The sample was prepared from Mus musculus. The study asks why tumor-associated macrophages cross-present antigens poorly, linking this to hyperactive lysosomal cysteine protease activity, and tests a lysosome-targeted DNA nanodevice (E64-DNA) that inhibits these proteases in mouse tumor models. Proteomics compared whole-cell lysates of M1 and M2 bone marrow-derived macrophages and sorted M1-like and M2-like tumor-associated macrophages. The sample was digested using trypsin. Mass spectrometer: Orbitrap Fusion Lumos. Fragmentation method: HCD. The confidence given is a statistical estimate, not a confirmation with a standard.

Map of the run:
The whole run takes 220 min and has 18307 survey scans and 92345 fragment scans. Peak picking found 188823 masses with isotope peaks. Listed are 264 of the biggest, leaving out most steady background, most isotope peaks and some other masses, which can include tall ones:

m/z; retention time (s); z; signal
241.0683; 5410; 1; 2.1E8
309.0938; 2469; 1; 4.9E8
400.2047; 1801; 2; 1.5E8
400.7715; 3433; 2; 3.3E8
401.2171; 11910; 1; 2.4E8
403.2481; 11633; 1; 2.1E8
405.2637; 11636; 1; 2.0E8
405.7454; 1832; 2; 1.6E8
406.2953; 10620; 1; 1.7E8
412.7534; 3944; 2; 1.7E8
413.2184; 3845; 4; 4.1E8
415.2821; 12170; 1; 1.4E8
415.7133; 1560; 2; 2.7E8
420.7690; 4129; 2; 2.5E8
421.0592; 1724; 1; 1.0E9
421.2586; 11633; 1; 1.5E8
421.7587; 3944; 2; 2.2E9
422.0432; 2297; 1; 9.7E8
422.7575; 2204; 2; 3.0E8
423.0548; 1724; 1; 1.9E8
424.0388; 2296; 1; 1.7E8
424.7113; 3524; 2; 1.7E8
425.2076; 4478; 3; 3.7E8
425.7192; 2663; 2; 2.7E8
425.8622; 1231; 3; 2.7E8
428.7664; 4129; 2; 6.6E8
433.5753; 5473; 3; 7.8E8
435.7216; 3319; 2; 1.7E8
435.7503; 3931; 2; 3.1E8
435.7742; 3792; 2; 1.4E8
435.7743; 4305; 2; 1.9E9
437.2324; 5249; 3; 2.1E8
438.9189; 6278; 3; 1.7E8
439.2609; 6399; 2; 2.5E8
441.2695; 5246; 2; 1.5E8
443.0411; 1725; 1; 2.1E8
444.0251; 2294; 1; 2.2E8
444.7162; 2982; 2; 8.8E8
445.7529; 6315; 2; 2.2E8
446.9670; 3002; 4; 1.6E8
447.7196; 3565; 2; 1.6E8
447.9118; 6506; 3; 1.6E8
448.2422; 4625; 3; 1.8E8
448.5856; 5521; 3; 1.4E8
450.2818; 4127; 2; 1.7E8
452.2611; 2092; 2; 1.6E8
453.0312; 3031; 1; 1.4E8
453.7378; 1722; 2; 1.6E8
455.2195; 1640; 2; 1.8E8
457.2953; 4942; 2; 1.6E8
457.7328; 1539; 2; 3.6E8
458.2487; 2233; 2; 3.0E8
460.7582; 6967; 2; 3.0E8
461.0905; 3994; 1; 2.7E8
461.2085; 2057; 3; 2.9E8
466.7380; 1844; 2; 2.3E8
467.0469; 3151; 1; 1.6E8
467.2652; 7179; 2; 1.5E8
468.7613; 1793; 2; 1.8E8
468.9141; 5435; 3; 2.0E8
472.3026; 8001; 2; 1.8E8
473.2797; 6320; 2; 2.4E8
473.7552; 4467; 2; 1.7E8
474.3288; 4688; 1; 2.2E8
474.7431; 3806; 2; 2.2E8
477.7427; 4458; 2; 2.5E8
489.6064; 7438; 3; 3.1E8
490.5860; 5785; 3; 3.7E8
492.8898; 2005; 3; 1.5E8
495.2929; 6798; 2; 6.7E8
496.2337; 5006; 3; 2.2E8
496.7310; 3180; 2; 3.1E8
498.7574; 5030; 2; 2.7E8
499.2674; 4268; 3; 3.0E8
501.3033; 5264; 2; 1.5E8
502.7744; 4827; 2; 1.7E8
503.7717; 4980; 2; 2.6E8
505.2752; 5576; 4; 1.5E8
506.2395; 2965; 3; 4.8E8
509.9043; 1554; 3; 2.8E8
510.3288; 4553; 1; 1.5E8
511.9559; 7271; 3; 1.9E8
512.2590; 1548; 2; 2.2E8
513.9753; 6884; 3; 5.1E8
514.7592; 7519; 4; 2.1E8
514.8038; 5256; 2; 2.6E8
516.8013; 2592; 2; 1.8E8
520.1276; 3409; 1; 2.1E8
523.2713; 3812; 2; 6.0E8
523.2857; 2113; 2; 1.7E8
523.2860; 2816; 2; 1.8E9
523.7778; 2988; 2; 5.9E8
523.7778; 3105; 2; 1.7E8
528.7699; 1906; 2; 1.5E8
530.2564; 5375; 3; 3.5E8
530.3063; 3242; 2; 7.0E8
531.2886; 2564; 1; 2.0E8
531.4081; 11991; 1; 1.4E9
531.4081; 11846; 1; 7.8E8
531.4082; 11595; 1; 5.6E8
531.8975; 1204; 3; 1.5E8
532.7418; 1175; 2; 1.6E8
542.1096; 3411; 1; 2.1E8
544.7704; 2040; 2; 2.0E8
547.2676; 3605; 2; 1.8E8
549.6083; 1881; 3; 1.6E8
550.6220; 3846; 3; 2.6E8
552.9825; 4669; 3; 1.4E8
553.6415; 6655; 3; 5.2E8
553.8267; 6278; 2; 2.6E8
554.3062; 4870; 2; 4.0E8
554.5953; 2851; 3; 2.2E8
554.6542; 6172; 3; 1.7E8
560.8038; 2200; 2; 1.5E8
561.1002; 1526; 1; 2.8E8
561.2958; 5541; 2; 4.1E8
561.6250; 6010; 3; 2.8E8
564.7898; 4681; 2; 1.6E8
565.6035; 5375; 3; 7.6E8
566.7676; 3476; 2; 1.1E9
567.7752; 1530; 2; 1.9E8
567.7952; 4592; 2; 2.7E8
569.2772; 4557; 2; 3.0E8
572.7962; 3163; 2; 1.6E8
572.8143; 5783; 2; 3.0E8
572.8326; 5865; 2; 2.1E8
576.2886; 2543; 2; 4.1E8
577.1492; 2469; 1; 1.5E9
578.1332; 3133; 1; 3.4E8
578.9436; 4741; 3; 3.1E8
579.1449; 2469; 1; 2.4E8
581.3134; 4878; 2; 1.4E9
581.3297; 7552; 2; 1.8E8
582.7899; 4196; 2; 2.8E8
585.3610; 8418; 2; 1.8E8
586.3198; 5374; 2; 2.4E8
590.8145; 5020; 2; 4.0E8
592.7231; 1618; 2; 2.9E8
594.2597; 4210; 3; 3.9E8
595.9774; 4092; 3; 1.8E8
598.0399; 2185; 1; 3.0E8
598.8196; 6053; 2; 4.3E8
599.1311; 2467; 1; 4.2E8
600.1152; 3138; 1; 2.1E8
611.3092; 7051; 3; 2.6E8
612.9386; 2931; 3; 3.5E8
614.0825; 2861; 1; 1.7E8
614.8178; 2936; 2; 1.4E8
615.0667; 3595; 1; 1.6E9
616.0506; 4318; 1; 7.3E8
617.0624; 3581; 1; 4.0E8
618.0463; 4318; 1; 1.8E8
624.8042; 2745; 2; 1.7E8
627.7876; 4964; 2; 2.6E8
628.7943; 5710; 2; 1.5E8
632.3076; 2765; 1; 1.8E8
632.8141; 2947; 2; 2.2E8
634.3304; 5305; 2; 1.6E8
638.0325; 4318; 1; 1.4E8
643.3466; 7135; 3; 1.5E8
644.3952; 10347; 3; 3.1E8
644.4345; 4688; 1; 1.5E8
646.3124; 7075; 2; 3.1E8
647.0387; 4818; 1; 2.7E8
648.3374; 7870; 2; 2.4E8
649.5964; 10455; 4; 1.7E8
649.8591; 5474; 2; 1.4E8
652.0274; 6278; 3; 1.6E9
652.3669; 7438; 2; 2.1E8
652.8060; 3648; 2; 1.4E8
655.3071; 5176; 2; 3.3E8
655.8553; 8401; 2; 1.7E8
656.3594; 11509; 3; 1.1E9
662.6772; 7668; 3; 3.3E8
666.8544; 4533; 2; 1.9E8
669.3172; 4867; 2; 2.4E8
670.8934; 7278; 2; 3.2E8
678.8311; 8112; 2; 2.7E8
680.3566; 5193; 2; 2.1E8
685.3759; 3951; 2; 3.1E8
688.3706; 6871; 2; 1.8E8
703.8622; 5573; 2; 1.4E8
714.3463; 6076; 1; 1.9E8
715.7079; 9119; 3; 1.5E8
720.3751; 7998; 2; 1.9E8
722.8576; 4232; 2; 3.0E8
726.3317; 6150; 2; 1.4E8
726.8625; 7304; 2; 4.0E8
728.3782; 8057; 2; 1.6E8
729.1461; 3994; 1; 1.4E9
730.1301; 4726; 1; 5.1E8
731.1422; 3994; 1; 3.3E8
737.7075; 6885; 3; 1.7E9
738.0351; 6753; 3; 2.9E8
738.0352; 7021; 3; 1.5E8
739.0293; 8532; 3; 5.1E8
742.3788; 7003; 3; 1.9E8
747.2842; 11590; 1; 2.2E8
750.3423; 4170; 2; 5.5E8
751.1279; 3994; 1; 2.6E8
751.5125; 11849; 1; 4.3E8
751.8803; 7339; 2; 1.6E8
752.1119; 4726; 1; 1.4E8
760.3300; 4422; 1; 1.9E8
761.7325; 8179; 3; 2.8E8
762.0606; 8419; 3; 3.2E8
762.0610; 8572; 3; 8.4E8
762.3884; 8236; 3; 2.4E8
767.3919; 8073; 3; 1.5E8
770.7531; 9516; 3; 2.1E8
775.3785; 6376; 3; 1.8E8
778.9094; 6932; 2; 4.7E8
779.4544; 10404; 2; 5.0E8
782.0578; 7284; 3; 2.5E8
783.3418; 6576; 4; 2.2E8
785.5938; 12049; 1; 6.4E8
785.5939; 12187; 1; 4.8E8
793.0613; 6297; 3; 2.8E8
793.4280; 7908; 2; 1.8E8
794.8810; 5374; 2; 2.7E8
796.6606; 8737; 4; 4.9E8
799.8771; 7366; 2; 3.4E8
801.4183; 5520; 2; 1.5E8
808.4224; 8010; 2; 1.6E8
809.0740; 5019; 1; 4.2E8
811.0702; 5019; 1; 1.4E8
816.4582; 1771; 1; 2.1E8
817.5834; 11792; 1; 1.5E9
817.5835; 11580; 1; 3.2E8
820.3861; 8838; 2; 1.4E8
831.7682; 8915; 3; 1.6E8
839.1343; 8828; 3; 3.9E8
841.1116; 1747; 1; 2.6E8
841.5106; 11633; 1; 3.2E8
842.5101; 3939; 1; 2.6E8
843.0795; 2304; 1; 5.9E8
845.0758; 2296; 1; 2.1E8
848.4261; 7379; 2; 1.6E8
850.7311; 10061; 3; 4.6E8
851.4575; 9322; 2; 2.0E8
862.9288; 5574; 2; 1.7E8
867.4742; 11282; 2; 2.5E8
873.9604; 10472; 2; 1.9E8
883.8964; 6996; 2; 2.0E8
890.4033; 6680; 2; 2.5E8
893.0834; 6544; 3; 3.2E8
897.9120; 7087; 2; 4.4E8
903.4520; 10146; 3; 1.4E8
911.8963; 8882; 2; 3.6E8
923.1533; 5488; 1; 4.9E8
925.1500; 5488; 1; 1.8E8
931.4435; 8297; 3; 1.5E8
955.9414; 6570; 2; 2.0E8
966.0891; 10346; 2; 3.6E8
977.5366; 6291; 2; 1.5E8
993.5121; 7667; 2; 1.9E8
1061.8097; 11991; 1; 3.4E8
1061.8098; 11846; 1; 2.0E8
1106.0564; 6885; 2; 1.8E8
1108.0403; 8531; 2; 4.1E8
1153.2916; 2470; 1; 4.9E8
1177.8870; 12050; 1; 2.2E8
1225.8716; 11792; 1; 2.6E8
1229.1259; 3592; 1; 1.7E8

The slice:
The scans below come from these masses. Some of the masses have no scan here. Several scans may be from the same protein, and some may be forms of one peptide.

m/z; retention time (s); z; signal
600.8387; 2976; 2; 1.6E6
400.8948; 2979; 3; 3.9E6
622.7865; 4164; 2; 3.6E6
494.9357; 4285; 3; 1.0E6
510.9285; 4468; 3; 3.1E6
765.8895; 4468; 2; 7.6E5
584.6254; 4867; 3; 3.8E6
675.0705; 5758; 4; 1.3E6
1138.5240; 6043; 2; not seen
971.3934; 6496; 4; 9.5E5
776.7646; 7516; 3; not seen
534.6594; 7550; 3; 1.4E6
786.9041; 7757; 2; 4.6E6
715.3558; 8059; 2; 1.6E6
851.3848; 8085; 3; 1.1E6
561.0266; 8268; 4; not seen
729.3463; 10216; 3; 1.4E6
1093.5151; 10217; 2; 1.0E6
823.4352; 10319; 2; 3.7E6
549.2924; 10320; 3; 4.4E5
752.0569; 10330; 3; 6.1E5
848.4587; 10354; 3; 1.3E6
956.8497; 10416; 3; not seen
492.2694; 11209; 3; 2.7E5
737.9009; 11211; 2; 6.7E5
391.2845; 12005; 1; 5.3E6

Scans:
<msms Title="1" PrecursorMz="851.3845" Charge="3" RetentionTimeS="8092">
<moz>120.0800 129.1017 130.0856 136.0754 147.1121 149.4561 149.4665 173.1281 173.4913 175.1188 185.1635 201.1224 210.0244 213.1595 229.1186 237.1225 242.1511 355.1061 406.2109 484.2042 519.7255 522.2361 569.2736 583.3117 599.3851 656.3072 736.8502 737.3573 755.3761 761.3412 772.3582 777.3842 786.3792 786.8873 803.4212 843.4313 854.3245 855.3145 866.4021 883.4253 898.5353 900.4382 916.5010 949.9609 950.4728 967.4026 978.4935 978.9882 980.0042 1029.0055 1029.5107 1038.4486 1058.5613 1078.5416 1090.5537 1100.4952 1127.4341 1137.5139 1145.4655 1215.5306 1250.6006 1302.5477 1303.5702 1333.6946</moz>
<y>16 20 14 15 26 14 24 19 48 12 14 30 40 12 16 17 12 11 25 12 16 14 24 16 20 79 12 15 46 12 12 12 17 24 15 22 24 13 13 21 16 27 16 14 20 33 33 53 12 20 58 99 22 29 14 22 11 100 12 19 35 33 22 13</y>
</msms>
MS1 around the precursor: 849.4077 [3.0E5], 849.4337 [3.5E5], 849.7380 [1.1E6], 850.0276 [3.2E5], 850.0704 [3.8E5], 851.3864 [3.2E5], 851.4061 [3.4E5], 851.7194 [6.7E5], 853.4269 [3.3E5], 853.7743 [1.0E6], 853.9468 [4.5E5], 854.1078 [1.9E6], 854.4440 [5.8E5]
Sequence: C[Pyro-carbamidomethyl]PGGFSQHLAVISDGC[Carbamidomethyl]QVSYC[Carbamidomethyl]VK (fair, 70%)
Source protein: Macrophage-expressed gene 1 protein (Mpeg1, A1L314), if the peptide is right
Assignments: 1137.5139 b(11)+; 1038.4486 b(10)+; 656.3072 y(5)+; 755.3761 y(6)+; 1250.6006 b(12)+; 1302.5477 y(11)+; 967.4026 b(9)+; 201.1224 IS internal; 147.1121 y(1)+; 406.2109 y(3)+; 569.2736 y(4)+; 854.3245 b(8)+; 1100.4952 y(9)+; 883.4253 y(7)+; 129.1017 y(1)-H2O+; 173.1281 IS-CO internal; 120.0800 imm. F; 519.7255 b(10)++; 737.3573 y(6)-H2O+; 136.0754 imm. Y; 130.0856 y(1)-NH3+; 522.2361 y(8)++; 185.1635 VI-CO internal; 866.4021 y(7)-NH3+; 213.1595 VI internal; 484.2042 b(9)++; 1145.4655 b(21)-NH3++; 355.1061 b(4)+

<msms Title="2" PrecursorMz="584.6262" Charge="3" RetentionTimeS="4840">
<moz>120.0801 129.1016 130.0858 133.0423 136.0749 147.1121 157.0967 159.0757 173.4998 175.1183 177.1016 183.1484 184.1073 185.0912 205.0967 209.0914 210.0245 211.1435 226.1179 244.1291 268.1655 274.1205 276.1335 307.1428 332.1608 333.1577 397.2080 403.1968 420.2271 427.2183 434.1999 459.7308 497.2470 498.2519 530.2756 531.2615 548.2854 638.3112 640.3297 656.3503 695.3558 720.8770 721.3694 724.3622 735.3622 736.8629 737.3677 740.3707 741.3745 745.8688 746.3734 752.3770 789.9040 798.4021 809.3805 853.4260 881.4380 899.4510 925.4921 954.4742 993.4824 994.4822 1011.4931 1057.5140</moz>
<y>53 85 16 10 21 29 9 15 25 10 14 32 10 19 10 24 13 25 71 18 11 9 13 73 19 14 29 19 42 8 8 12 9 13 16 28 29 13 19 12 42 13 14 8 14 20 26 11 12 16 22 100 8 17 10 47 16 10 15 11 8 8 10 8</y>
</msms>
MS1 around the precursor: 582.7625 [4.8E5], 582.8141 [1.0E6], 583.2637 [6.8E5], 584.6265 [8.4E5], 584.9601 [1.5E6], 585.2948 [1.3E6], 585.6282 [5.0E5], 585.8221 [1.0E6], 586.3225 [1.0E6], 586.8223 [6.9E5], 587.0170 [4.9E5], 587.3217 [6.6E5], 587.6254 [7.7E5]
Sequence: DKPLGETGTTGFQIC[Carbamidomethyl]K (firm, 99%)
Source protein: Macrophage-expressed gene 1 protein (Mpeg1, A1L314)
Assignments: 752.3770 y(6)+; 129.1016 y(1)-H2O+; 307.1428 y(2)+; 226.1179 b(2)-H2O+; 120.0801 imm. F; 853.4260 y(7)+; 695.3558 y(5)+; 420.2271 y(3)+; 183.1484 PL-CO internal; 397.2080 PLGE internal; 147.1121 y(1)+; 548.2854 y(4)+; 531.2615 y(4)-NH3+; 211.1435 PL internal; 746.3734 y(14)-H2O++ 13C; 403.1968 y(3)-NH3+; 640.3297 b(6)+; 244.1291 b(2)+; 798.4021 b(8)+; 745.8688 y(14)-H2O++; 530.2756 y(4)-H2O+; 881.4380 b(9)-H2O+; 130.0858 y(1)-NH3+; 159.0757 TG internal; 177.1016 GF-CO internal; 333.1577 GFQ internal; 498.2519 PLGET internal; 276.1335 FQ internal; 741.3745 b(7)+; 268.1655 PLG internal; 954.4742 y(8)+; 899.4510 b(9)+; 133.0423 imm. C(cam); 205.0967 GF internal; 1011.4931 y(9)+; 274.1205 IC[Carbamidomethyl] internal; 497.2470 y(9)-H2O++; 1057.5140 b(11)+; 434.1999 TGFQ internal; 427.2183 y(7)++; 994.4822 y(9)-H2O+ 13C; 993.4824 y(9)-H2O+

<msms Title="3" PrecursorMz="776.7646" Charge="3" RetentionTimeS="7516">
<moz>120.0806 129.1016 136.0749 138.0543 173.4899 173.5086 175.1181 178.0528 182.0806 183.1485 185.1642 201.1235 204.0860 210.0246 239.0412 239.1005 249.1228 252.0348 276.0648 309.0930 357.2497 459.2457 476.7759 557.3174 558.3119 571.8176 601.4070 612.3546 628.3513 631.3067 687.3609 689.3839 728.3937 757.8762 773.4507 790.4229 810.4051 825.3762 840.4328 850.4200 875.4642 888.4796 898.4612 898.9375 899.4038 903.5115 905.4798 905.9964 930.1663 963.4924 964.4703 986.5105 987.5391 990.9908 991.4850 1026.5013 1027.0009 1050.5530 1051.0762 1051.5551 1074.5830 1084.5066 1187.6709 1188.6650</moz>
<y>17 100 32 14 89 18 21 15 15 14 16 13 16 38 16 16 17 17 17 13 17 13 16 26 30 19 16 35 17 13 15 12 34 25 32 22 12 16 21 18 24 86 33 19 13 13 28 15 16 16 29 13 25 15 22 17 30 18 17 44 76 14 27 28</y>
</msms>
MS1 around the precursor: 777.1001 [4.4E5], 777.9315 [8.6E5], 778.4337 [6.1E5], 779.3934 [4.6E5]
Sequence: KVAGMAKPNMIISVN[Deamidated]GDLVTIR (good, 90%)
Source protein: Fatty acid-binding protein, adipocyte (Fabp4, P04117)
Assignments: 888.4796 y(8)+; 1074.5830 y(10)+; 773.4507 y(7)+; 558.3119 b(6)+; 1188.6650 y(11)+ 13C; 1187.6709 y(11)+; 987.5391 y(9)+; 175.1181 y(1)+; 1051.0762 y(20)++; 601.4070 y(5)+

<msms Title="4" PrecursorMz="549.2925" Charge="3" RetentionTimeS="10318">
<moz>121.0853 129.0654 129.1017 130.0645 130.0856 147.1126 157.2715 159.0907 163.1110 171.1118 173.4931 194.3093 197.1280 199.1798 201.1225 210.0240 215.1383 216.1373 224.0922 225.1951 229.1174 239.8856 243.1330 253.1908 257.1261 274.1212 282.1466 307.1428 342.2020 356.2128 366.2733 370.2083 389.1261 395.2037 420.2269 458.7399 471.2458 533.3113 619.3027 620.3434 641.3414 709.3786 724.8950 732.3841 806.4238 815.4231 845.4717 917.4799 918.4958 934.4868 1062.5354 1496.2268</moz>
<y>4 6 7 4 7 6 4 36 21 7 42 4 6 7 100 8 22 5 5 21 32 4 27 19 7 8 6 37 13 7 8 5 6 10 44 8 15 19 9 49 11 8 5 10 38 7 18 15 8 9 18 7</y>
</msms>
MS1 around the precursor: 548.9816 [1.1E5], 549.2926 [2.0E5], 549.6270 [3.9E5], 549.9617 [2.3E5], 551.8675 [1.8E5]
Sequence: DILEIGAQWSILC[Carbamidomethyl]K (firm, 99%)
Source protein: 26S proteasome non-ATPase regulatory subunit 8 (Psmd8, Q9CX56)
Assignments: 201.1225 a(2)+; 620.3434 y(5)+; 420.2269 y(3)+; 806.4238 y(6)+; 307.1428 y(2)+; 159.0907 imm. W; 229.1174 b(2)+; 243.1330 LE internal; 215.1383 LE-CO internal; 533.3113 y(4)+; 1062.5354 y(9)+; 471.2458 b(4)+; 342.2020 b(3)+; 395.2037 y(6)-NH3++; 934.4868 y(7)+; 458.7399 y(7)-H2O++; 274.1212 LC[Carbamidomethyl] internal; 709.3786 y(12)++; 257.1261 GAQ internal; 171.1118 IG internal; 129.1017 y(1)-H2O+; 130.0856 y(1)-NH3+; 147.1126 y(1)+; 129.0654 GA internal; 370.2083 IGAQ internal

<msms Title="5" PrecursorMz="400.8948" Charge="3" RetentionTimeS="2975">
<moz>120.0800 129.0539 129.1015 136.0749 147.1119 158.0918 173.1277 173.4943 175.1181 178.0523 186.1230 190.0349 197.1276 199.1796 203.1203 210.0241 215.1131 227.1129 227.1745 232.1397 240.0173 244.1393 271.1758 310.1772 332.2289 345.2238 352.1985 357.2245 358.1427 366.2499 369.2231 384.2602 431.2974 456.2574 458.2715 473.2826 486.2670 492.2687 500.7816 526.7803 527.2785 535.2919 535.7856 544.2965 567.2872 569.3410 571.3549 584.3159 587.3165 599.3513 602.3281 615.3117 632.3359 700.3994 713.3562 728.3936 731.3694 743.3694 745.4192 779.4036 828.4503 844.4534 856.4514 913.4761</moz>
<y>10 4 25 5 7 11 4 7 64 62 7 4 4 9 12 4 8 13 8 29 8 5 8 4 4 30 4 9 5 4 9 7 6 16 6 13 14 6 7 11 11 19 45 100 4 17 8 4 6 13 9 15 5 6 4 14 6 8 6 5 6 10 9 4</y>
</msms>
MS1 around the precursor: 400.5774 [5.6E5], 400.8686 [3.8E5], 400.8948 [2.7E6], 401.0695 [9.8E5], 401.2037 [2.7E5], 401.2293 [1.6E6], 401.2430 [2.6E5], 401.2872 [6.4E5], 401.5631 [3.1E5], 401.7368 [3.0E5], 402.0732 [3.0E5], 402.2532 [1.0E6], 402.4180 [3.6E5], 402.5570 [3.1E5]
Sequence: ISRLEEQLGR (firm, 99%)
Source protein: Coronin-1B (Coro1b, Q9WUM3)
Assignments: 544.2965 y(9)++; 175.1181 y(1)+; 535.7856 y(9)-NH3++; 345.2238 y(3)+; 232.1397 y(2)+; 535.2919 y(9)-H2O++; 456.2574 y(4)-NH3+; 486.2670 SRLE internal; 728.3936 b(6)+; 473.2826 y(4)+; 599.3513 b(5)+; 158.0918 y(1)-NH3+; 844.4534 y(7)+; 357.2245 b(3)+; 856.4514 b(7)+; 602.3281 y(5)+; 215.1131 y(2)-NH3+; 571.3549 a(5)+; 500.7816 y(8)++; 492.2687 y(8)-NH3++; 700.3994 a(6)+; 731.3694 y(6)+; 244.1393 SR internal; 584.3159 y(5)-H2O+; 173.1277 a(2)+; 713.3562 y(6)-H2O+

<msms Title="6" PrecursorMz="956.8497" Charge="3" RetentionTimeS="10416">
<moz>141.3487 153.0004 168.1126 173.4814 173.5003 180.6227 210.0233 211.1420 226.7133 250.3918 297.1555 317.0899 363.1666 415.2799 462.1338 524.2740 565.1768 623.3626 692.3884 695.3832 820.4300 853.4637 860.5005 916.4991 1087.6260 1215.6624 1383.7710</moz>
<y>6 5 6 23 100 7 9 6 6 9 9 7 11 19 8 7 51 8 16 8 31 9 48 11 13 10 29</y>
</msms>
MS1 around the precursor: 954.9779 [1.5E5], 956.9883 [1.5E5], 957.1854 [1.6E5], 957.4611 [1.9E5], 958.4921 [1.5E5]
Sequence: SFQLQLQAPSGNTIPAQGGLPITQVFR (tentative, 60%)
Source protein: AP-1 complex subunit gamma-like 2 (Ap1g2, O88512), if the peptide is right
Assignments: 860.5005 y(7)+; 1383.7710 y(13)+; 692.3884 y(13)++; 1087.6260 y(10)+; 916.4991 b(8)+; 363.1666 b(3)+; 297.1555 QAP internal

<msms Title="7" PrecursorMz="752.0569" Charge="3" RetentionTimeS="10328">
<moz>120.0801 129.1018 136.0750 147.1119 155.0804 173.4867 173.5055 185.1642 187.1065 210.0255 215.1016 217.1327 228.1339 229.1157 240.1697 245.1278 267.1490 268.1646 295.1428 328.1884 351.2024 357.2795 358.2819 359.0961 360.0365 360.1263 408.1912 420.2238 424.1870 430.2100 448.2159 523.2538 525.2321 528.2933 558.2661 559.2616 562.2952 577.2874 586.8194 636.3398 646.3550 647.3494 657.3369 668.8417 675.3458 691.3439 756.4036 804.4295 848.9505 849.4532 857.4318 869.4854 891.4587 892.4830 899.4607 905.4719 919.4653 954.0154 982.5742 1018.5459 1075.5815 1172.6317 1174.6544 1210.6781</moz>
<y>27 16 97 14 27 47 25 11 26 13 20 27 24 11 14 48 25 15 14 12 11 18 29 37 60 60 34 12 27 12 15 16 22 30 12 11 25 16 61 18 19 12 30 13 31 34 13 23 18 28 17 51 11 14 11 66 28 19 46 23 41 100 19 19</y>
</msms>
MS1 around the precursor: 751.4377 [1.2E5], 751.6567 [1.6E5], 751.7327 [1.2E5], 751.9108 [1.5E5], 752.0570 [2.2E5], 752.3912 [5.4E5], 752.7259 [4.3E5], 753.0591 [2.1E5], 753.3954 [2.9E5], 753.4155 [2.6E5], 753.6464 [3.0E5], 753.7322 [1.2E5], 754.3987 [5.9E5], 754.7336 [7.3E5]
Sequence: VQSFGGVPFYPGITLETWQK (firm, 99%)
Source protein: Macrophage-expressed gene 1 protein (Mpeg1, A1L314)
Assignments: 1172.6317 y(10)+; 136.0750 imm. Y; 905.4719 y(7)+; 586.8194 y(10)++; 1075.5815 y(9)+; 408.1912 PFY internal; 691.3439 y(5)+; 675.3458 b(7)+; 657.3369 b(7)-H2O+; 919.4653 b(9)+; 120.0801 imm. F; 562.2952 y(4)+; 228.1339 b(2)+; 804.4295 y(6)+; 1018.5459 y(8)+; 129.1018 y(1)-H2O+; 268.1646 PGI internal; 147.1119 y(1)+; 558.2661 b(6)-H2O+; 647.3494 a(7)+

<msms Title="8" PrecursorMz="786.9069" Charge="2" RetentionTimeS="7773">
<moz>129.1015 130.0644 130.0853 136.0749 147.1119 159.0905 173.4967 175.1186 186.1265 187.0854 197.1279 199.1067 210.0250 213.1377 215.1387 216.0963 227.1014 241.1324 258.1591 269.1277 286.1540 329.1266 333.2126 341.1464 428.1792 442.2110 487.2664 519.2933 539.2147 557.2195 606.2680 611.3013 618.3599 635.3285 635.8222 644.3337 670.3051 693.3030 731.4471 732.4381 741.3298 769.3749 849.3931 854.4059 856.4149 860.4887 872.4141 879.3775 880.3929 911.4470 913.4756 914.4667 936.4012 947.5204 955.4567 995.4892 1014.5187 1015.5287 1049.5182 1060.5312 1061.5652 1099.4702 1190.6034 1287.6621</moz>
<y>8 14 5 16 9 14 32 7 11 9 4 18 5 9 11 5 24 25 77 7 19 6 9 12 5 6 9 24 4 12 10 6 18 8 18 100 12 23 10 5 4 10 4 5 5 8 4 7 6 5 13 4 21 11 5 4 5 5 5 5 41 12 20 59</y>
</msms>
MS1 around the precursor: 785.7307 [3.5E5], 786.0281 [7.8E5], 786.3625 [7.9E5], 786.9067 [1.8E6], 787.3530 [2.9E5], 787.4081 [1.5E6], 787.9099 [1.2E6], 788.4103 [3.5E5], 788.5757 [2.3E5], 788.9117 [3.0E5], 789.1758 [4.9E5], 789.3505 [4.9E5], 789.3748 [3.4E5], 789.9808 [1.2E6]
Sequence: WVPENSEIVWSVK (firm, 99%)
Source protein: AP-1 complex subunit mu-1 (Ap1m1, P35585)
Assignments: 644.3337 y(11)++; 258.1591 a(2)+; 1287.6621 y(11)+; 1061.5652 y(9)+; 519.2933 y(4)+; 227.1014 PE internal; 1190.6034 y(10)+; 286.1540 b(2)+; 199.1067 PE-CO internal; 635.8222 y(11)-NH3++; 618.3599 y(5)+; 159.0905 imm. W; 341.1464 PEN internal; 670.3051 PENSEI internal; 557.2195 PENSE internal; 947.5204 y(8)+; 731.4471 y(6)+; 147.1119 y(1)+; 333.2126 y(3)+; 860.4887 y(7)+; 635.3285 y(11)-H2O++; 129.1015 y(1)-H2O+; 130.0853 y(1)-NH3+; 428.1792 PENS internal; 955.4567 b(8)+; 197.1279 VP internal
Likely co-fragmented peptide: LTESPC[Carbamidomethyl]ALVASQYGWSGNMER, charge 3, m/z 786.03; its peaks: 175.1186 y(1)+; 215.1387 b(2)+; 606.2680 y(5)+; 693.3030 y(6)+; 872.4141 b(8)+; 879.3775 y(7)+; 936.4012 y(8)+; 1099.4702 y(9)+

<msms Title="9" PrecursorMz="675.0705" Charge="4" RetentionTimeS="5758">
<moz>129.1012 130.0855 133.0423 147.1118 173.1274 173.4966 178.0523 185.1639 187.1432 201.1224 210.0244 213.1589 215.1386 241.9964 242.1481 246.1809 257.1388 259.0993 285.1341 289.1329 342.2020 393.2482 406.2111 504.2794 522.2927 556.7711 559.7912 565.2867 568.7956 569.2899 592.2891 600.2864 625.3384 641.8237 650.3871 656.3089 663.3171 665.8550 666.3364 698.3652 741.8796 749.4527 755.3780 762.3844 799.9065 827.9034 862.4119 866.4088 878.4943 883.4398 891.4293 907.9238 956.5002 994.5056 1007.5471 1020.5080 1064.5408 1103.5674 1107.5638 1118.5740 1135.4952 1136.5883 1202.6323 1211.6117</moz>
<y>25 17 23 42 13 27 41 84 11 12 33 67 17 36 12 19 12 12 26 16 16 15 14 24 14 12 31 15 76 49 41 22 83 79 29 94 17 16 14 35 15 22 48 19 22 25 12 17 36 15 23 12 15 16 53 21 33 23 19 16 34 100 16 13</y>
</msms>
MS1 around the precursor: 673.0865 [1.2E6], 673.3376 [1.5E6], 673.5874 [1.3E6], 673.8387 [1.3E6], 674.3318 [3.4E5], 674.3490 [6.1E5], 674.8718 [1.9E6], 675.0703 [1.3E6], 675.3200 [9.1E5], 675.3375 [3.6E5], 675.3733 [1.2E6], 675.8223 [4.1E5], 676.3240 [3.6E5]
Sequence: KC[Carbamidomethyl]PGGFSQHLAVISDGC[Carbamidomethyl]QVSYC[Carbamidomethyl]VK (firm, 99%)
Source protein: Macrophage-expressed gene 1 protein (Mpeg1, A1L314)
Assignments: 656.3089 y(5)+; 641.8237 b(12)++; 755.3780 y(6)+; 147.1118 y(1)+; 592.2891 b(11)++; 698.3652 b(13)++; 827.9034 b(16)++; 129.1012 y(1)-H2O+; 133.0423 imm. C(cam); 246.1809 y(2)+; 866.4088 y(7)-NH3+; 130.0855 y(1)-NH3+; 289.1329 b(2)+; 883.4398 y(7)+; 741.8796 b(14)++; 406.2111 y(3)+; 556.7711 b(10)++; 907.9238 b(17)++
Likely co-fragmented peptide: VLEEEVKEFVK, charge 2, m/z 674.87; its peaks: 213.1589 b(2)+; 342.2020 b(3)+; 393.2482 y(3)+; 522.2927 y(4)+; 600.2864 b(5)+; 650.3871 y(5)+; 749.4527 y(6)+; 878.4943 y(7)+; 956.5002 b(8)+; 1007.5471 y(8)+; 1103.5674 b(9)+; 1136.5883 y(9)+; 1202.6323 b(10)+

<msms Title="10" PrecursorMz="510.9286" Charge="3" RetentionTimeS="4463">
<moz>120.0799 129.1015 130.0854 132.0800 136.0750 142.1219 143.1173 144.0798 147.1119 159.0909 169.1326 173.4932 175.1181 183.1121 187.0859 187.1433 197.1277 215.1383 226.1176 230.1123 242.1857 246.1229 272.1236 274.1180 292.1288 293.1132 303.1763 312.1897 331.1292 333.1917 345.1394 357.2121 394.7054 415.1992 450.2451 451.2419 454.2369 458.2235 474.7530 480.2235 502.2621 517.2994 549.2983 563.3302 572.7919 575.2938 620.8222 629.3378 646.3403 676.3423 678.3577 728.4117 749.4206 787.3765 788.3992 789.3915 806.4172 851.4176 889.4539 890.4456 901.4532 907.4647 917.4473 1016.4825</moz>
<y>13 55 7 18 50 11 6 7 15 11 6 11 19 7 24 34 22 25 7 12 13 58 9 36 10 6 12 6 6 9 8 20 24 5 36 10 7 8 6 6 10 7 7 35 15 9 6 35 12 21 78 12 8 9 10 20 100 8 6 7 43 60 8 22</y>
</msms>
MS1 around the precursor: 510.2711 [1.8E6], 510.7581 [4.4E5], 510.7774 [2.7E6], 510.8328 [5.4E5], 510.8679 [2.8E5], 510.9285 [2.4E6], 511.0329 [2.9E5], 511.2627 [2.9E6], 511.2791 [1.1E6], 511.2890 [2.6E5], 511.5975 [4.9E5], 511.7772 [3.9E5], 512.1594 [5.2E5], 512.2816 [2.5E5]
Sequence: SWIKDPQTNQWK (firm, 99%)
Source protein: Macrophage-expressed gene 1 protein (Mpeg1, A1L314)
Assignments: 246.1229 a(2)+; 129.1015 y(1)-H2O+; 901.4532 y(7)+; 274.1180 b(2)+; 629.3378 y(10)++; 1016.4825 y(8)+; 676.3423 y(5)+; 357.2121 IKD internal; 147.1119 y(1)+; 572.7919 y(9)++; 159.0909 imm. W; 575.2938 y(4)+; 787.3765 y(6)-NH3+; 333.1917 y(2)+; 130.0854 y(1)-NH3+; 620.8222 y(10)-NH3++

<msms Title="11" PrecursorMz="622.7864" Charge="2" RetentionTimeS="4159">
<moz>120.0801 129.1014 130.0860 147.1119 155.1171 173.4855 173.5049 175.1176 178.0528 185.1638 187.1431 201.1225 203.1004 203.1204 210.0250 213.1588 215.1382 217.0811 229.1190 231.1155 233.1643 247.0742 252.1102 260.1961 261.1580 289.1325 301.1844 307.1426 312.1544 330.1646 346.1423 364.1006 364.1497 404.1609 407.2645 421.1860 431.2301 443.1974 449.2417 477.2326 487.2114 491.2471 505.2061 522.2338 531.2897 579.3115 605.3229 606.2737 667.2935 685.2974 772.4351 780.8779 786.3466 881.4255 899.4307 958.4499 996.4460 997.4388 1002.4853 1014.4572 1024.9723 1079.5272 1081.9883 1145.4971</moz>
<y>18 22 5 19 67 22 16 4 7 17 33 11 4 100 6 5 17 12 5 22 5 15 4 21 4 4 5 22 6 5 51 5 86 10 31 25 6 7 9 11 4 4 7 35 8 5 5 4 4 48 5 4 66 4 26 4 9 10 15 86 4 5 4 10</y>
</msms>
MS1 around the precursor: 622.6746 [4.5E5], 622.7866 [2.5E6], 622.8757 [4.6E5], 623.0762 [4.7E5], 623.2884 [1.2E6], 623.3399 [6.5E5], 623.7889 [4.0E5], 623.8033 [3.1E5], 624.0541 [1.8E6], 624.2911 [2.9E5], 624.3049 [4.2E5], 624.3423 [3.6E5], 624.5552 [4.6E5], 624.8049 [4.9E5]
Sequence: VMDLTYTNC[Carbamidomethyl]K (firm, 99%)
Source protein: Macrophage-expressed gene 1 protein (Mpeg1, A1L314)
Assignments: 203.1204 a(2)+; 1014.4572 y(8)+; 786.3466 y(6)+; 346.1423 b(3)+; 685.2974 y(5)+; 522.2338 y(4)+; 187.1431 LT-CO internal; 899.4307 y(7)+; 421.1860 y(3)+; 307.1426 y(2)+; 231.1155 b(2)+; 129.1014 y(1)-H2O+; 147.1119 y(1)+; 215.1382 LT internal; 247.0742 MD internal; 201.1225 DL-CO internal; 404.1609 y(3)-NH3+; 1145.4971 y(9)+; 997.4388 y(8)-NH3+; 996.4460 y(8)-H2O+; 505.2061 y(4)-NH3+; 312.1544 DLT-H2O internal; 330.1646 DLT internal; 229.1190 DL internal; 130.0860 y(1)-NH3+; 667.2935 y(5)-H2O+; 881.4255 y(7)-H2O+; 289.1325 y(2)-H2O+

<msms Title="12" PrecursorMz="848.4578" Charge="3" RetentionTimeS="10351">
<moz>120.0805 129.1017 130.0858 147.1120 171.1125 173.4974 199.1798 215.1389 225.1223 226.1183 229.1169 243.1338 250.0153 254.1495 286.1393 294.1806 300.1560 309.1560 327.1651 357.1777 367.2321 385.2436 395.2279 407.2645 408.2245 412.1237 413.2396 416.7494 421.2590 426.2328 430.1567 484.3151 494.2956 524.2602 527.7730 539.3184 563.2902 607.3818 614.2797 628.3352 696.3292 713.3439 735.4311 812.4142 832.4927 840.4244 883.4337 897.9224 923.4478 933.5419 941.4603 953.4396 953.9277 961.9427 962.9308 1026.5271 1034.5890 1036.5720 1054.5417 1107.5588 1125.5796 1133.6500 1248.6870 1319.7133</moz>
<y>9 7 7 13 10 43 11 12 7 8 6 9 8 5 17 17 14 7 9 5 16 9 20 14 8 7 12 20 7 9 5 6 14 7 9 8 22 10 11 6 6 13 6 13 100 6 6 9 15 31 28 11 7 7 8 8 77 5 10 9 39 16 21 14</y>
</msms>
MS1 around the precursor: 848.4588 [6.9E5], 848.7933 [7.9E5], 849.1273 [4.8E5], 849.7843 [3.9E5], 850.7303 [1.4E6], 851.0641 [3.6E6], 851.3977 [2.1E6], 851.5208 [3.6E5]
Sequence: ELGLVDGQELAVADVTTPQTVLFK (firm, 99%)
Source protein: NEDD8-activating enzyme E1 catalytic subunit (Uba3, Q8C878)
Assignments: 832.4927 y(7)+; 1034.5890 y(9)+; 1125.5796 b(11)+; 933.5419 y(8)+; 941.4603 b(9)+; 1248.6870 y(11)+; 416.7494 y(7)++; 395.2279 b(4)-H2O+; 286.1393 VAD internal; 294.1806 y(2)+; 1133.6500 y(10)+; 923.4478 b(9)-H2O+; 1319.7133 y(12)+; 407.2645 y(3)+; 300.1560 b(3)+; 494.2956 b(5)-H2O+; 147.1120 y(1)+; 812.4142 b(8)+; 215.1389 a(2)+; 413.2396 b(4)+; 171.1125 LG internal; 1054.5417 b(10)+; 607.3818 y(5)+; 426.2328 PQTV internal; 243.1338 b(2)+; 1107.5588 b(11)-H2O+; 120.0805 imm. F; 385.2436 a(4)+; 327.1651 TPQ internal; 226.1183 PQ internal; 539.3184 PQTVL internal; 225.1223 b(2)-H2O+; 130.0858 y(1)-NH3+; 129.1017 y(1)-H2O+; 309.1560 TPQ-H2O internal; 357.1777 AVAD internal; 430.1567 DGQE internal

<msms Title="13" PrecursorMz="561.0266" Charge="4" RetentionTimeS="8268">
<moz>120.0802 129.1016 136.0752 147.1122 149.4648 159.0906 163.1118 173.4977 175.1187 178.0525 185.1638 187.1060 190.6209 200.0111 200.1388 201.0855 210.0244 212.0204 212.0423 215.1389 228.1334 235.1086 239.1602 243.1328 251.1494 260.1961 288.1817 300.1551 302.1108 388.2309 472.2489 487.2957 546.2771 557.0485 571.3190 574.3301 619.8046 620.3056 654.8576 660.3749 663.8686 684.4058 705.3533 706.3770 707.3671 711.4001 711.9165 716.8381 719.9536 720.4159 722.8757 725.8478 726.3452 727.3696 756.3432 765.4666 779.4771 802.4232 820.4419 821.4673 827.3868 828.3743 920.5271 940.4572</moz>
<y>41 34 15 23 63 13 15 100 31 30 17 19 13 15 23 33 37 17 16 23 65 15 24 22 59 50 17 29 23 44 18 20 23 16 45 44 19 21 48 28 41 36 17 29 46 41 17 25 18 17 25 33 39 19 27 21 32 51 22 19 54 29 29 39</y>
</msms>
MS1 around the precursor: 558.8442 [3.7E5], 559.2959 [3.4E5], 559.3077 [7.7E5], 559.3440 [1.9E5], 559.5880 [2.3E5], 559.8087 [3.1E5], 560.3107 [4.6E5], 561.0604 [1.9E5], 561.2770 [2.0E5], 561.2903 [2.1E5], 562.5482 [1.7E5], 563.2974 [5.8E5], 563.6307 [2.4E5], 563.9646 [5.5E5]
Sequence: LHTLVTEHC[Carbamidomethyl]FPDMVWDLK (good, 90%)
Source protein: Large ribosomal subunit protein mL45 (Mrpl45, Q9D0Q7)
Assignments: 251.1494 b(2)+; 260.1961 y(2)+; 120.0802 imm. F; 726.3452 b(12)++ 13C; 129.1016 y(1)-H2O+; 725.8478 b(12)++; 660.3749 y(5)+; 716.8381 b(12)-H2O++; 147.1122 y(1)+; 546.2771 b(9)++; 620.3056 b(10)++ 13C; 619.8046 b(10)++; 159.0906 imm. W

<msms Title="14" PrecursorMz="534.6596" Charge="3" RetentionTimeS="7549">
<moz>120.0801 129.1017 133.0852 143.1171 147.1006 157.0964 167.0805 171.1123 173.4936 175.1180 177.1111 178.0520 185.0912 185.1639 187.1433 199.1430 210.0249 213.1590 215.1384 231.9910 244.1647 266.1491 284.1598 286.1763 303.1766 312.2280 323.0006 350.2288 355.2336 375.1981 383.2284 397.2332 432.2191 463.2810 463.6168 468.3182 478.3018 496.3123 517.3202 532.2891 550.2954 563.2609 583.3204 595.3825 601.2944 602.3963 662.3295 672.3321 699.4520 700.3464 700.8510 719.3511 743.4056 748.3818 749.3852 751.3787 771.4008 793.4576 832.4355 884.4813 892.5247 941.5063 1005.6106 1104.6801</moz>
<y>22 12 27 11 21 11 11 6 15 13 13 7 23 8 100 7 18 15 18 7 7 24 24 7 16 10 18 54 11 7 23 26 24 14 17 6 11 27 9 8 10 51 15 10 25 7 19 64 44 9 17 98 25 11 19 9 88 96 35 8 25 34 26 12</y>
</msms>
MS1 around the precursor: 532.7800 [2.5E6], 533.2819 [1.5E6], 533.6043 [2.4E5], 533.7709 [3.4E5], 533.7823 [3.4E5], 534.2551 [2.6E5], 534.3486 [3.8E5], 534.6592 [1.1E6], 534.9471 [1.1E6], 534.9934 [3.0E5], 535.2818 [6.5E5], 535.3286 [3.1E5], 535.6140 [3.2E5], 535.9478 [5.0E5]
Sequence: TLPSVVLVPLHTTPK (firm, 99%)
Source protein: Deoxyribonuclease-1-like 1 (Dnase1l1, Q9D7J6)
Assignments: 187.1433 a(2)+; 793.4576 y(7)+; 496.3123 PSVVL internal; 397.2332 y(7)++; 1005.6106 y(9)+; 892.5247 y(8)+; 284.1598 PSV internal; 266.1491 PSV-H2O internal; 383.2284 PSVV internal; 215.1384 b(2)+; 463.6168 y(13)+++ 13C; 583.3204 y(5)+; 463.2810 y(13)+++; 1104.6801 y(10)+; 129.1017 y(1)-H2O+; 312.2280 VVL internal; 550.2954 PLHTT internal; 595.3825 PSVVLV internal; 244.1647 y(2)+; 286.1763 SVV internal
Likely co-fragmented peptide: TRDLDAVLGVMEGAR, charge 3, m/z 534.95; its peaks: 175.1180 y(1)+; 303.1766 y(3)+; 432.2191 y(4)+; 563.2609 y(5)+; 601.2944 b(5)+; 662.3295 y(6)+; 672.3321 b(6)+; 719.3511 y(7)+; 771.4008 b(7)+; 832.4355 y(8)+; 884.4813 b(8)+; 941.5063 b(9)+

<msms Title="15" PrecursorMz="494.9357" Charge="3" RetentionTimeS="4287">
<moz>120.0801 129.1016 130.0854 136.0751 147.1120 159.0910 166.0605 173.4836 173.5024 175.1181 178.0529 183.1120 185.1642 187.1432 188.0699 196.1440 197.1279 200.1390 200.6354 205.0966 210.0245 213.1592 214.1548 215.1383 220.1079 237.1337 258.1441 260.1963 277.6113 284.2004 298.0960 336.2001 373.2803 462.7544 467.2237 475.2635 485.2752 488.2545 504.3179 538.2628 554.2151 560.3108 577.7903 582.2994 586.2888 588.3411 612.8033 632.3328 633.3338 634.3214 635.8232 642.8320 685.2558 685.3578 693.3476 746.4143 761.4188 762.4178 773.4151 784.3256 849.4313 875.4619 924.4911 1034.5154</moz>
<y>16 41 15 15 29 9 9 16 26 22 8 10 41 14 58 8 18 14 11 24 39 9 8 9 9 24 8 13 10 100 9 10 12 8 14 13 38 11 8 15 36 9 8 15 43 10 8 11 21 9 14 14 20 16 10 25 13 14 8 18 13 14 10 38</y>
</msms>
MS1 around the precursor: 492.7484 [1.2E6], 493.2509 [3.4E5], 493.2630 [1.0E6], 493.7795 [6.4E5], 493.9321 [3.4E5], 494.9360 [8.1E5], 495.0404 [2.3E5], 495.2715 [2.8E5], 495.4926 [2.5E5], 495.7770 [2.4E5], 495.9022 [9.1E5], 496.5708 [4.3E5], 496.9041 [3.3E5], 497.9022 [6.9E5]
Sequence: IVVHGQGC[Carbamidomethyl]QMLLK (firm, 99%)
Source protein: Deoxyribonuclease-1-like 1 (Dnase1l1, Q9D7J6)
Assignments: 586.2888 y(10)++; 129.1016 y(1)-H2O+; 185.1642 a(2)+; 1034.5154 y(9)+; 147.1120 y(1)+; 685.3578 y(12)++; 130.0854 y(1)-NH3+; 635.8232 y(11)++; 187.1432 y(3)++; 849.4313 y(7)+; 260.1963 y(2)+; 373.2803 y(3)+; 336.2001 VVH internal; 213.1592 b(2)+; 504.3179 y(4)+

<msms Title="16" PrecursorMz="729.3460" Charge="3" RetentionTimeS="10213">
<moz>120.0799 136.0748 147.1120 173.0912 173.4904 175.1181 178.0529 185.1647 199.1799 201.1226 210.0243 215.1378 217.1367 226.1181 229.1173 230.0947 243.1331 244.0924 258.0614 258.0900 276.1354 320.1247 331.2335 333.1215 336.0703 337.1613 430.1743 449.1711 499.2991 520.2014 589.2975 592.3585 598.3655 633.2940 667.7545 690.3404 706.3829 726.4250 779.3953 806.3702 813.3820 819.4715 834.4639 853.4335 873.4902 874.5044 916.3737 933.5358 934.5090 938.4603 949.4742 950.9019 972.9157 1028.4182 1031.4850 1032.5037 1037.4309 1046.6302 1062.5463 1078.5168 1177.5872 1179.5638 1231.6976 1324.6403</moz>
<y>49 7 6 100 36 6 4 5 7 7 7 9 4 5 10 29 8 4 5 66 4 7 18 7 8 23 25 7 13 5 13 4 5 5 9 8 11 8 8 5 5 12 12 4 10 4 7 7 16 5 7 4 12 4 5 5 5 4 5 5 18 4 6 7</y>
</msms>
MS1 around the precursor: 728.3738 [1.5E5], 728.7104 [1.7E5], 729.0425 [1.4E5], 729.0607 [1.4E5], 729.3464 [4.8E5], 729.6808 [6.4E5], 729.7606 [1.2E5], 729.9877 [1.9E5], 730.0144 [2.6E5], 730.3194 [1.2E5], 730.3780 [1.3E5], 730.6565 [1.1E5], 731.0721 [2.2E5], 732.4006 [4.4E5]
Sequence: VELLHNIDQDFFDGLPC[Carbamidomethyl]PG (firm, 99%)
Source protein: Arylsulfatase B (Arsb, P50429)
Assignments: 173.0912 y(2)+; 120.0799 imm. F; 430.1743 y(4)+; 1177.5872 b(10)+; 934.5090 b(8)+; 589.2975 b(10)++; 819.4715 b(7)+; 706.3829 b(6)+; 229.1173 b(2)+; 333.1215 y(3)+; 201.1226 a(2)+; 320.1247 FDG internal; 1324.6403 b(11)+; 813.3820 b(14)-H2O++; 1062.5463 b(9)+

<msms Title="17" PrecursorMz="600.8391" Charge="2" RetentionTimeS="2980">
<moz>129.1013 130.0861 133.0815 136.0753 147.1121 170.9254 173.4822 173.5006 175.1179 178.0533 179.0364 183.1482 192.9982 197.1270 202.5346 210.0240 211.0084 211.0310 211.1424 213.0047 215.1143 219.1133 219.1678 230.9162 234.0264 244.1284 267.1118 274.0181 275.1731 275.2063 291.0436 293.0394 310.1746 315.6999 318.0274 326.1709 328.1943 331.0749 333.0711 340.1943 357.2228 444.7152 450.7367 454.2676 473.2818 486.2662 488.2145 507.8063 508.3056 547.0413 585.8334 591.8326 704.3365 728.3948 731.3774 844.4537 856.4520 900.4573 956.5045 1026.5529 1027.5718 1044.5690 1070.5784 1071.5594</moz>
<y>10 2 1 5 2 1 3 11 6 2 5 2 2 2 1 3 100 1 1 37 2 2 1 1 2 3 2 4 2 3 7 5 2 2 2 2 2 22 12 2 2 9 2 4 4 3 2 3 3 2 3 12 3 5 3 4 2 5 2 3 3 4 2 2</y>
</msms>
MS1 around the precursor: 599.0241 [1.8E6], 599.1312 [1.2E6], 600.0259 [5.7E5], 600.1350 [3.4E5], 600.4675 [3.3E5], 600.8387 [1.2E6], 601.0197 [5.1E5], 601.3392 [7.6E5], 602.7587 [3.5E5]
The same neutral mass as scan 5, at another charge and at about the same time. The peaks in common include that scan's b(3)+, b(6)+, b(7)+, y(1)+, y(4)+, y(6)+ and y(7)+.
Sequence: ISRLEEQLGR (good, 90%)
Source protein: Coronin-1B (Coro1b, Q9WUM3)
Assignments: 591.8326 precursor-H2O++; 175.1179 y(1)+; 728.3948 b(6)+; 844.4537 y(7)+; 473.2818 y(4)+; 731.3774 y(6)+; 1026.5529 b(9)+; 357.2228 b(3)+; 856.4520 b(7)+; 1070.5784 y(9)-NH3+; 215.1143 y(2)-NH3+; 340.1943 b(3)-NH3+; 328.1943 y(3)-NH3+

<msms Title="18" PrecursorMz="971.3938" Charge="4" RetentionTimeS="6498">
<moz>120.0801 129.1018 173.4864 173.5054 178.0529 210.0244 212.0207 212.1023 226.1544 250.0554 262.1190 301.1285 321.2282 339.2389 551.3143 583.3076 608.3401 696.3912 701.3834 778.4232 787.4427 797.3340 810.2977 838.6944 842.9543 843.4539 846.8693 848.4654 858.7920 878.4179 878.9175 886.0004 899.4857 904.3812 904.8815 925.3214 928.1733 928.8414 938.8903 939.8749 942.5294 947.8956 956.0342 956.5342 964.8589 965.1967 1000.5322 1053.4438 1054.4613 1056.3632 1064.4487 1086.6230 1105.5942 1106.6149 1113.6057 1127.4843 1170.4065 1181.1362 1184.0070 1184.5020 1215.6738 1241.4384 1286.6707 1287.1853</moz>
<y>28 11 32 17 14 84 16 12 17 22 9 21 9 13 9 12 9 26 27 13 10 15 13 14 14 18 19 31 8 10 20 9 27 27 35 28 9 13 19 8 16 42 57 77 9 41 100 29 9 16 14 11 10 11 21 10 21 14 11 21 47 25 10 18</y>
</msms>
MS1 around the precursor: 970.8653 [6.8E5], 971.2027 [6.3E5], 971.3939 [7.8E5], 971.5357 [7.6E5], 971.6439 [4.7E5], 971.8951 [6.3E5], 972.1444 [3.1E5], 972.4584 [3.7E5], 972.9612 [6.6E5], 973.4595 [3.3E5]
Sequence: HYYTFNTHPGC[Carbamidomethyl]TNVDSPNFNFQANMDDDSC[Carbamidomethyl]DAK (good, 90%)
Source protein: Macrophage-expressed gene 1 protein (Mpeg1, A1L314)
Assignments: 947.8956 b(16)++; 904.8815 b(15)++ 13C; 1053.4438 b(18)++; 120.0801 imm. F; 925.3214 y(8)+; 904.3812 b(15)++; 1241.4384 y(11)+; 1184.5020 b(20)++ 13C; 301.1285 b(2)+; 1170.4065 y(10)+; 938.8903 b(16)-H2O++; 846.8693 b(14)++; 1056.3632 y(9)+; 797.3340 b(13)++; 838.6944 b(21)+++; 1064.4487 b(8)+; 810.2977 y(7)+; 129.1018 y(1)-H2O+; 1184.0070 b(20)++
Likely co-fragmented peptide: KPLPDHVSIVEPKDEILPTTPISEQK, charge 3, m/z 970.87; its peaks: 226.1544 b(2)+; 339.2389 b(3)+; 701.3834 y(6)+; 787.4427 b(7)+; 1000.5322 y(9)+; 1215.6738 b(11)+

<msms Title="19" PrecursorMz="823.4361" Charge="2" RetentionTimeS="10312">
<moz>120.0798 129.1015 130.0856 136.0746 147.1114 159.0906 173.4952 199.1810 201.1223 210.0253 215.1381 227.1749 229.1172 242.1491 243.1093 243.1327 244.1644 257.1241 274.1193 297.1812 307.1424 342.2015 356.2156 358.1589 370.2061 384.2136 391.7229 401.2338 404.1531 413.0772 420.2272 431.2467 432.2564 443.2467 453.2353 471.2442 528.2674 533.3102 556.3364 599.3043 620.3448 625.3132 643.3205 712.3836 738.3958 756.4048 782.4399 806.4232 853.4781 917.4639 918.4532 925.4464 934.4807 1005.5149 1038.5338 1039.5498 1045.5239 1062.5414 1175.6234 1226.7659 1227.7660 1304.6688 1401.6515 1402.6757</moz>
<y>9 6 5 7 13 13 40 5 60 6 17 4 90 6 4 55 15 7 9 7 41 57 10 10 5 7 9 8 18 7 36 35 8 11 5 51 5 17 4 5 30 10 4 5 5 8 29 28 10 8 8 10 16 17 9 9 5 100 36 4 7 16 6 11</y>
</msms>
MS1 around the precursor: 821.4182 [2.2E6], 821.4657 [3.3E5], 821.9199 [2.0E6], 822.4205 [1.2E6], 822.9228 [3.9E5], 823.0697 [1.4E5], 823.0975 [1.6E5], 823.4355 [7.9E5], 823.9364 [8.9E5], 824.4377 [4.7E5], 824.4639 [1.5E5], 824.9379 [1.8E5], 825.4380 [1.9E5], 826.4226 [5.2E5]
Same neutral mass as scan 4, in a different charge state and at about the same time. Recurring here: scan 4's y(1)+, y(2)+, y(3)+, y(4)+, y(5)+, y(6)+, y(7)+ and y(9)+.
Sequence: DILEIGAQWSILC[Carbamidomethyl]K (firm, 99%)
Source protein: 26S proteasome non-ATPase regulatory subunit 8 (Psmd8, Q9CX56)
Assignments: 1062.5414 y(9)+; 229.1172 b(2)+; 201.1223 a(2)+; 342.2015 b(3)+; 243.1327 LE internal; 471.2442 b(4)+; 307.1424 y(2)+; 420.2272 y(3)+; 1175.6234 y(10)+; 620.3448 y(5)+; 806.4232 y(6)+; 533.3102 y(4)+; 1005.5149 y(8)+; 215.1381 LE-CO internal; 1304.6688 y(11)+; 934.4807 y(7)+; 147.1114 y(1)+; 159.0906 imm. W; 443.2467 a(4)+; 356.2156 ILE internal; 274.1193 WS internal; 917.4639 y(7)-NH3+; 257.1241 GAQ internal; 129.1015 y(1)-H2O+; 242.1491 IGA internal; 130.0856 y(1)-NH3+; 370.2061 IGAQ internal; 199.1810 IL-CO internal; 453.2353 b(4)-H2O+; 712.3836 b(7)+; 1045.5239 y(9)-NH3+; 227.1749 IL internal

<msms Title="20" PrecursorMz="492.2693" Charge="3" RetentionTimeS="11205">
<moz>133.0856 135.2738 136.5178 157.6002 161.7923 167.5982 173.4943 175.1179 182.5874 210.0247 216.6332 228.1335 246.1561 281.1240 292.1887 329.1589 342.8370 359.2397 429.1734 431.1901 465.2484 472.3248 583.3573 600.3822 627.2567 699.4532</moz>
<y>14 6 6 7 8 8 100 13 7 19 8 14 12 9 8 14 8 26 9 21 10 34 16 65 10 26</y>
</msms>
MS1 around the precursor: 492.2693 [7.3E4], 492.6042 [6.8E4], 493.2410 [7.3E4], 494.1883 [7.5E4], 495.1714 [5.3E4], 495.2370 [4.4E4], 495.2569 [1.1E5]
Sequence: ESVMDTLVQILAR (firm, 99%)
Source protein: Deoxyribonuclease-1-like 1 (Dnase1l1, Q9D7J6)
Assignments: 600.3822 y(5)+; 472.3248 y(4)+; 359.2397 y(3)+; 699.4532 y(6)+; 583.3573 y(5)-NH3+; 228.1335 VQ internal; 175.1179 y(1)+; 246.1561 y(2)+

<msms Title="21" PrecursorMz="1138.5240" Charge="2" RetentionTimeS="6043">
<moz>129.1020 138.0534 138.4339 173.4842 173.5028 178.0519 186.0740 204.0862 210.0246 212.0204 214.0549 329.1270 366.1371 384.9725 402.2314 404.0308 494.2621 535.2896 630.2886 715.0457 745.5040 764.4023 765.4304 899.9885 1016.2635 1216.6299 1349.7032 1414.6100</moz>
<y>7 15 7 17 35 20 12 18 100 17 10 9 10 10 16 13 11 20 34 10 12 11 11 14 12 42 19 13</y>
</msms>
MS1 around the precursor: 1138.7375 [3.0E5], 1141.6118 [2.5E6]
Sequence: ENC[Carbamidomethyl]PAC[Carbamidomethyl]SQLPQNIQFSPSAK (tentative, 60%)
Source protein: NEDD8-activating enzyme E1 catalytic subunit (Uba3, Q8C878), if the peptide is right
Assignments: 1216.6299 y(11)+; 402.2314 y(4)+; 764.4023 y(7)+; 129.1020 y(1)-H2O+

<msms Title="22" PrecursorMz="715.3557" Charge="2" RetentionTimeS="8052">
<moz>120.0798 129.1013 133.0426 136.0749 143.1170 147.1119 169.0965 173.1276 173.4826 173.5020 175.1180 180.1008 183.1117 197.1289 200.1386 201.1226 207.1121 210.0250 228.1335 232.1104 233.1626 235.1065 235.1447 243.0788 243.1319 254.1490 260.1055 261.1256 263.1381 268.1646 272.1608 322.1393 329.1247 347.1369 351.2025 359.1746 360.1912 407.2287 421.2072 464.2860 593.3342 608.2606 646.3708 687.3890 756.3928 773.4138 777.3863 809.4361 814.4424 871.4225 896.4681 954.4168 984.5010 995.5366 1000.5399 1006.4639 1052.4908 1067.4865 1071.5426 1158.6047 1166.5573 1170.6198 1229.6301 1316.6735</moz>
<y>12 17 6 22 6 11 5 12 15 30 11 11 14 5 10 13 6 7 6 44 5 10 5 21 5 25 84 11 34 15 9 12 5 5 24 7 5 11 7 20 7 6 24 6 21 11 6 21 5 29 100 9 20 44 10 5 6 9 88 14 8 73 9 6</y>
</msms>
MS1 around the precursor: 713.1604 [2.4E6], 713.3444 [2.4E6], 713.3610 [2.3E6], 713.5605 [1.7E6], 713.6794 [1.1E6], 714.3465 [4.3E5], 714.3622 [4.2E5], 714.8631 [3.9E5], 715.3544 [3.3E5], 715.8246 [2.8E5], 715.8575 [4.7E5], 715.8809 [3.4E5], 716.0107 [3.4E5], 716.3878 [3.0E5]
Sequence: VC[Carbamidomethyl]VSLDYELGFK (firm, 99%)
Source protein: Macrophage-expressed gene 1 protein (Mpeg1, A1L314)
Assignments: 1071.5426 y(9)+; 260.1055 b(2)+; 1170.6198 y(10)+; 232.1104 a(2)+; 871.4225 y(7)+; 351.2025 y(3)+; 136.0749 imm. Y; 756.3928 y(6)+; 464.2860 y(4)+; 984.5010 y(8)+; 129.1013 y(1)-H2O+; 183.1117 SL-H2O internal; 201.1226 SL internal; 120.0798 imm. F; 173.1276 SL-CO internal; 147.1119 y(1)+; 593.3342 y(5)+; 359.1746 b(3)+; 133.0426 imm. C(cam); 347.1369 C[Carbamidomethyl]VS internal; 243.1319 EL internal

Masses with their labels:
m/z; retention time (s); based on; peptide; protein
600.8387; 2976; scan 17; ISRLEEQLGR; Coro1b
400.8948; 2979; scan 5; ISRLEEQLGR; Coro1b
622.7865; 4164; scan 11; VMDLTYTNC[Carbamidomethyl]K; Mpeg1
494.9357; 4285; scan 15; IVVHGQGC[Carbamidomethyl]QMLLK; Dnase1l1
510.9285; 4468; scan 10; SWIKDPQTNQWK; Mpeg1
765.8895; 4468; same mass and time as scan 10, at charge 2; SWIKDPQTNQWK; Mpeg1
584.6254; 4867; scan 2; DKPLGETGTTGFQIC[Carbamidomethyl]K; Mpeg1
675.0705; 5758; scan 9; KC[Carbamidomethyl]PGGFSQHLAVISDGC[Carbamidomethyl]QVSYC[Carbamidomethyl]VK; Mpeg1
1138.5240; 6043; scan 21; ENC[Carbamidomethyl]PAC[Carbamidomethyl]SQLPQNIQFSPSAK (uncertain); Uba3, if the peptide is right
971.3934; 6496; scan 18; HYYTFNTHPGC[Carbamidomethyl]TNVDSPNFNFQANMDDDSC[Carbamidomethyl]DAK; Mpeg1
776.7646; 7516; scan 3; KVAGMAKPNMIISVN[Deamidated]GDLVTIR; Fabp4
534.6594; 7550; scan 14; TLPSVVLVPLHTTPK; Dnase1l1
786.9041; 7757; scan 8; WVPENSEIVWSVK; Ap1m1
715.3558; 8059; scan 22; VC[Carbamidomethyl]VSLDYELGFK; Mpeg1
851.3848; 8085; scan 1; C[Pyro-carbamidomethyl]PGGFSQHLAVISDGC[Carbamidomethyl]QVSYC[Carbamidomethyl]VK (uncertain); Mpeg1, if the peptide is right
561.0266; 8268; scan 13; LHTLVTEHC[Carbamidomethyl]FPDMVWDLK; Mrpl45
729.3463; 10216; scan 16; VELLHNIDQDFFDGLPC[Carbamidomethyl]PG; Arsb
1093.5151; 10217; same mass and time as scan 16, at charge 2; VELLHNIDQDFFDGLPC[Carbamidomethyl]PG; Arsb
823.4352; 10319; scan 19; DILEIGAQWSILC[Carbamidomethyl]K; Psmd8
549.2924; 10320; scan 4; DILEIGAQWSILC[Carbamidomethyl]K; Psmd8
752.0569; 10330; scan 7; VQSFGGVPFYPGITLETWQK; Mpeg1
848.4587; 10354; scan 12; ELGLVDGQELAVADVTTPQTVLFK; Uba3
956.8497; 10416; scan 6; SFQLQLQAPSGNTIPAQGGLPITQVFR (uncertain); Ap1g2, if the peptide is right
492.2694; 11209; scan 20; ESVMDTLVQILAR; Dnase1l1
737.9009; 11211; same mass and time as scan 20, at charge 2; ESVMDTLVQILAR; Dnase1l1
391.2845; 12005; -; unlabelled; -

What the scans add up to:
- Scans 2, 7, 9, 10, 11, 18 and 22: 7 peptides of Macrophage-expressed gene 1 protein (Mpeg1, A1L314). These scans cover residues 20-35, 62-71, 275-294, 340-372, 509-520, 553-576 and 617-628 of its 713 residues. Scan 1 may belong here too.
- Scans 14, 15 and 20: 3 peptides of Deoxyribonuclease-1-like 1 (Dnase1l1, Q9D7J6). These scans cover residues 56-68, 154-168 and 245-257 of its 314 residues.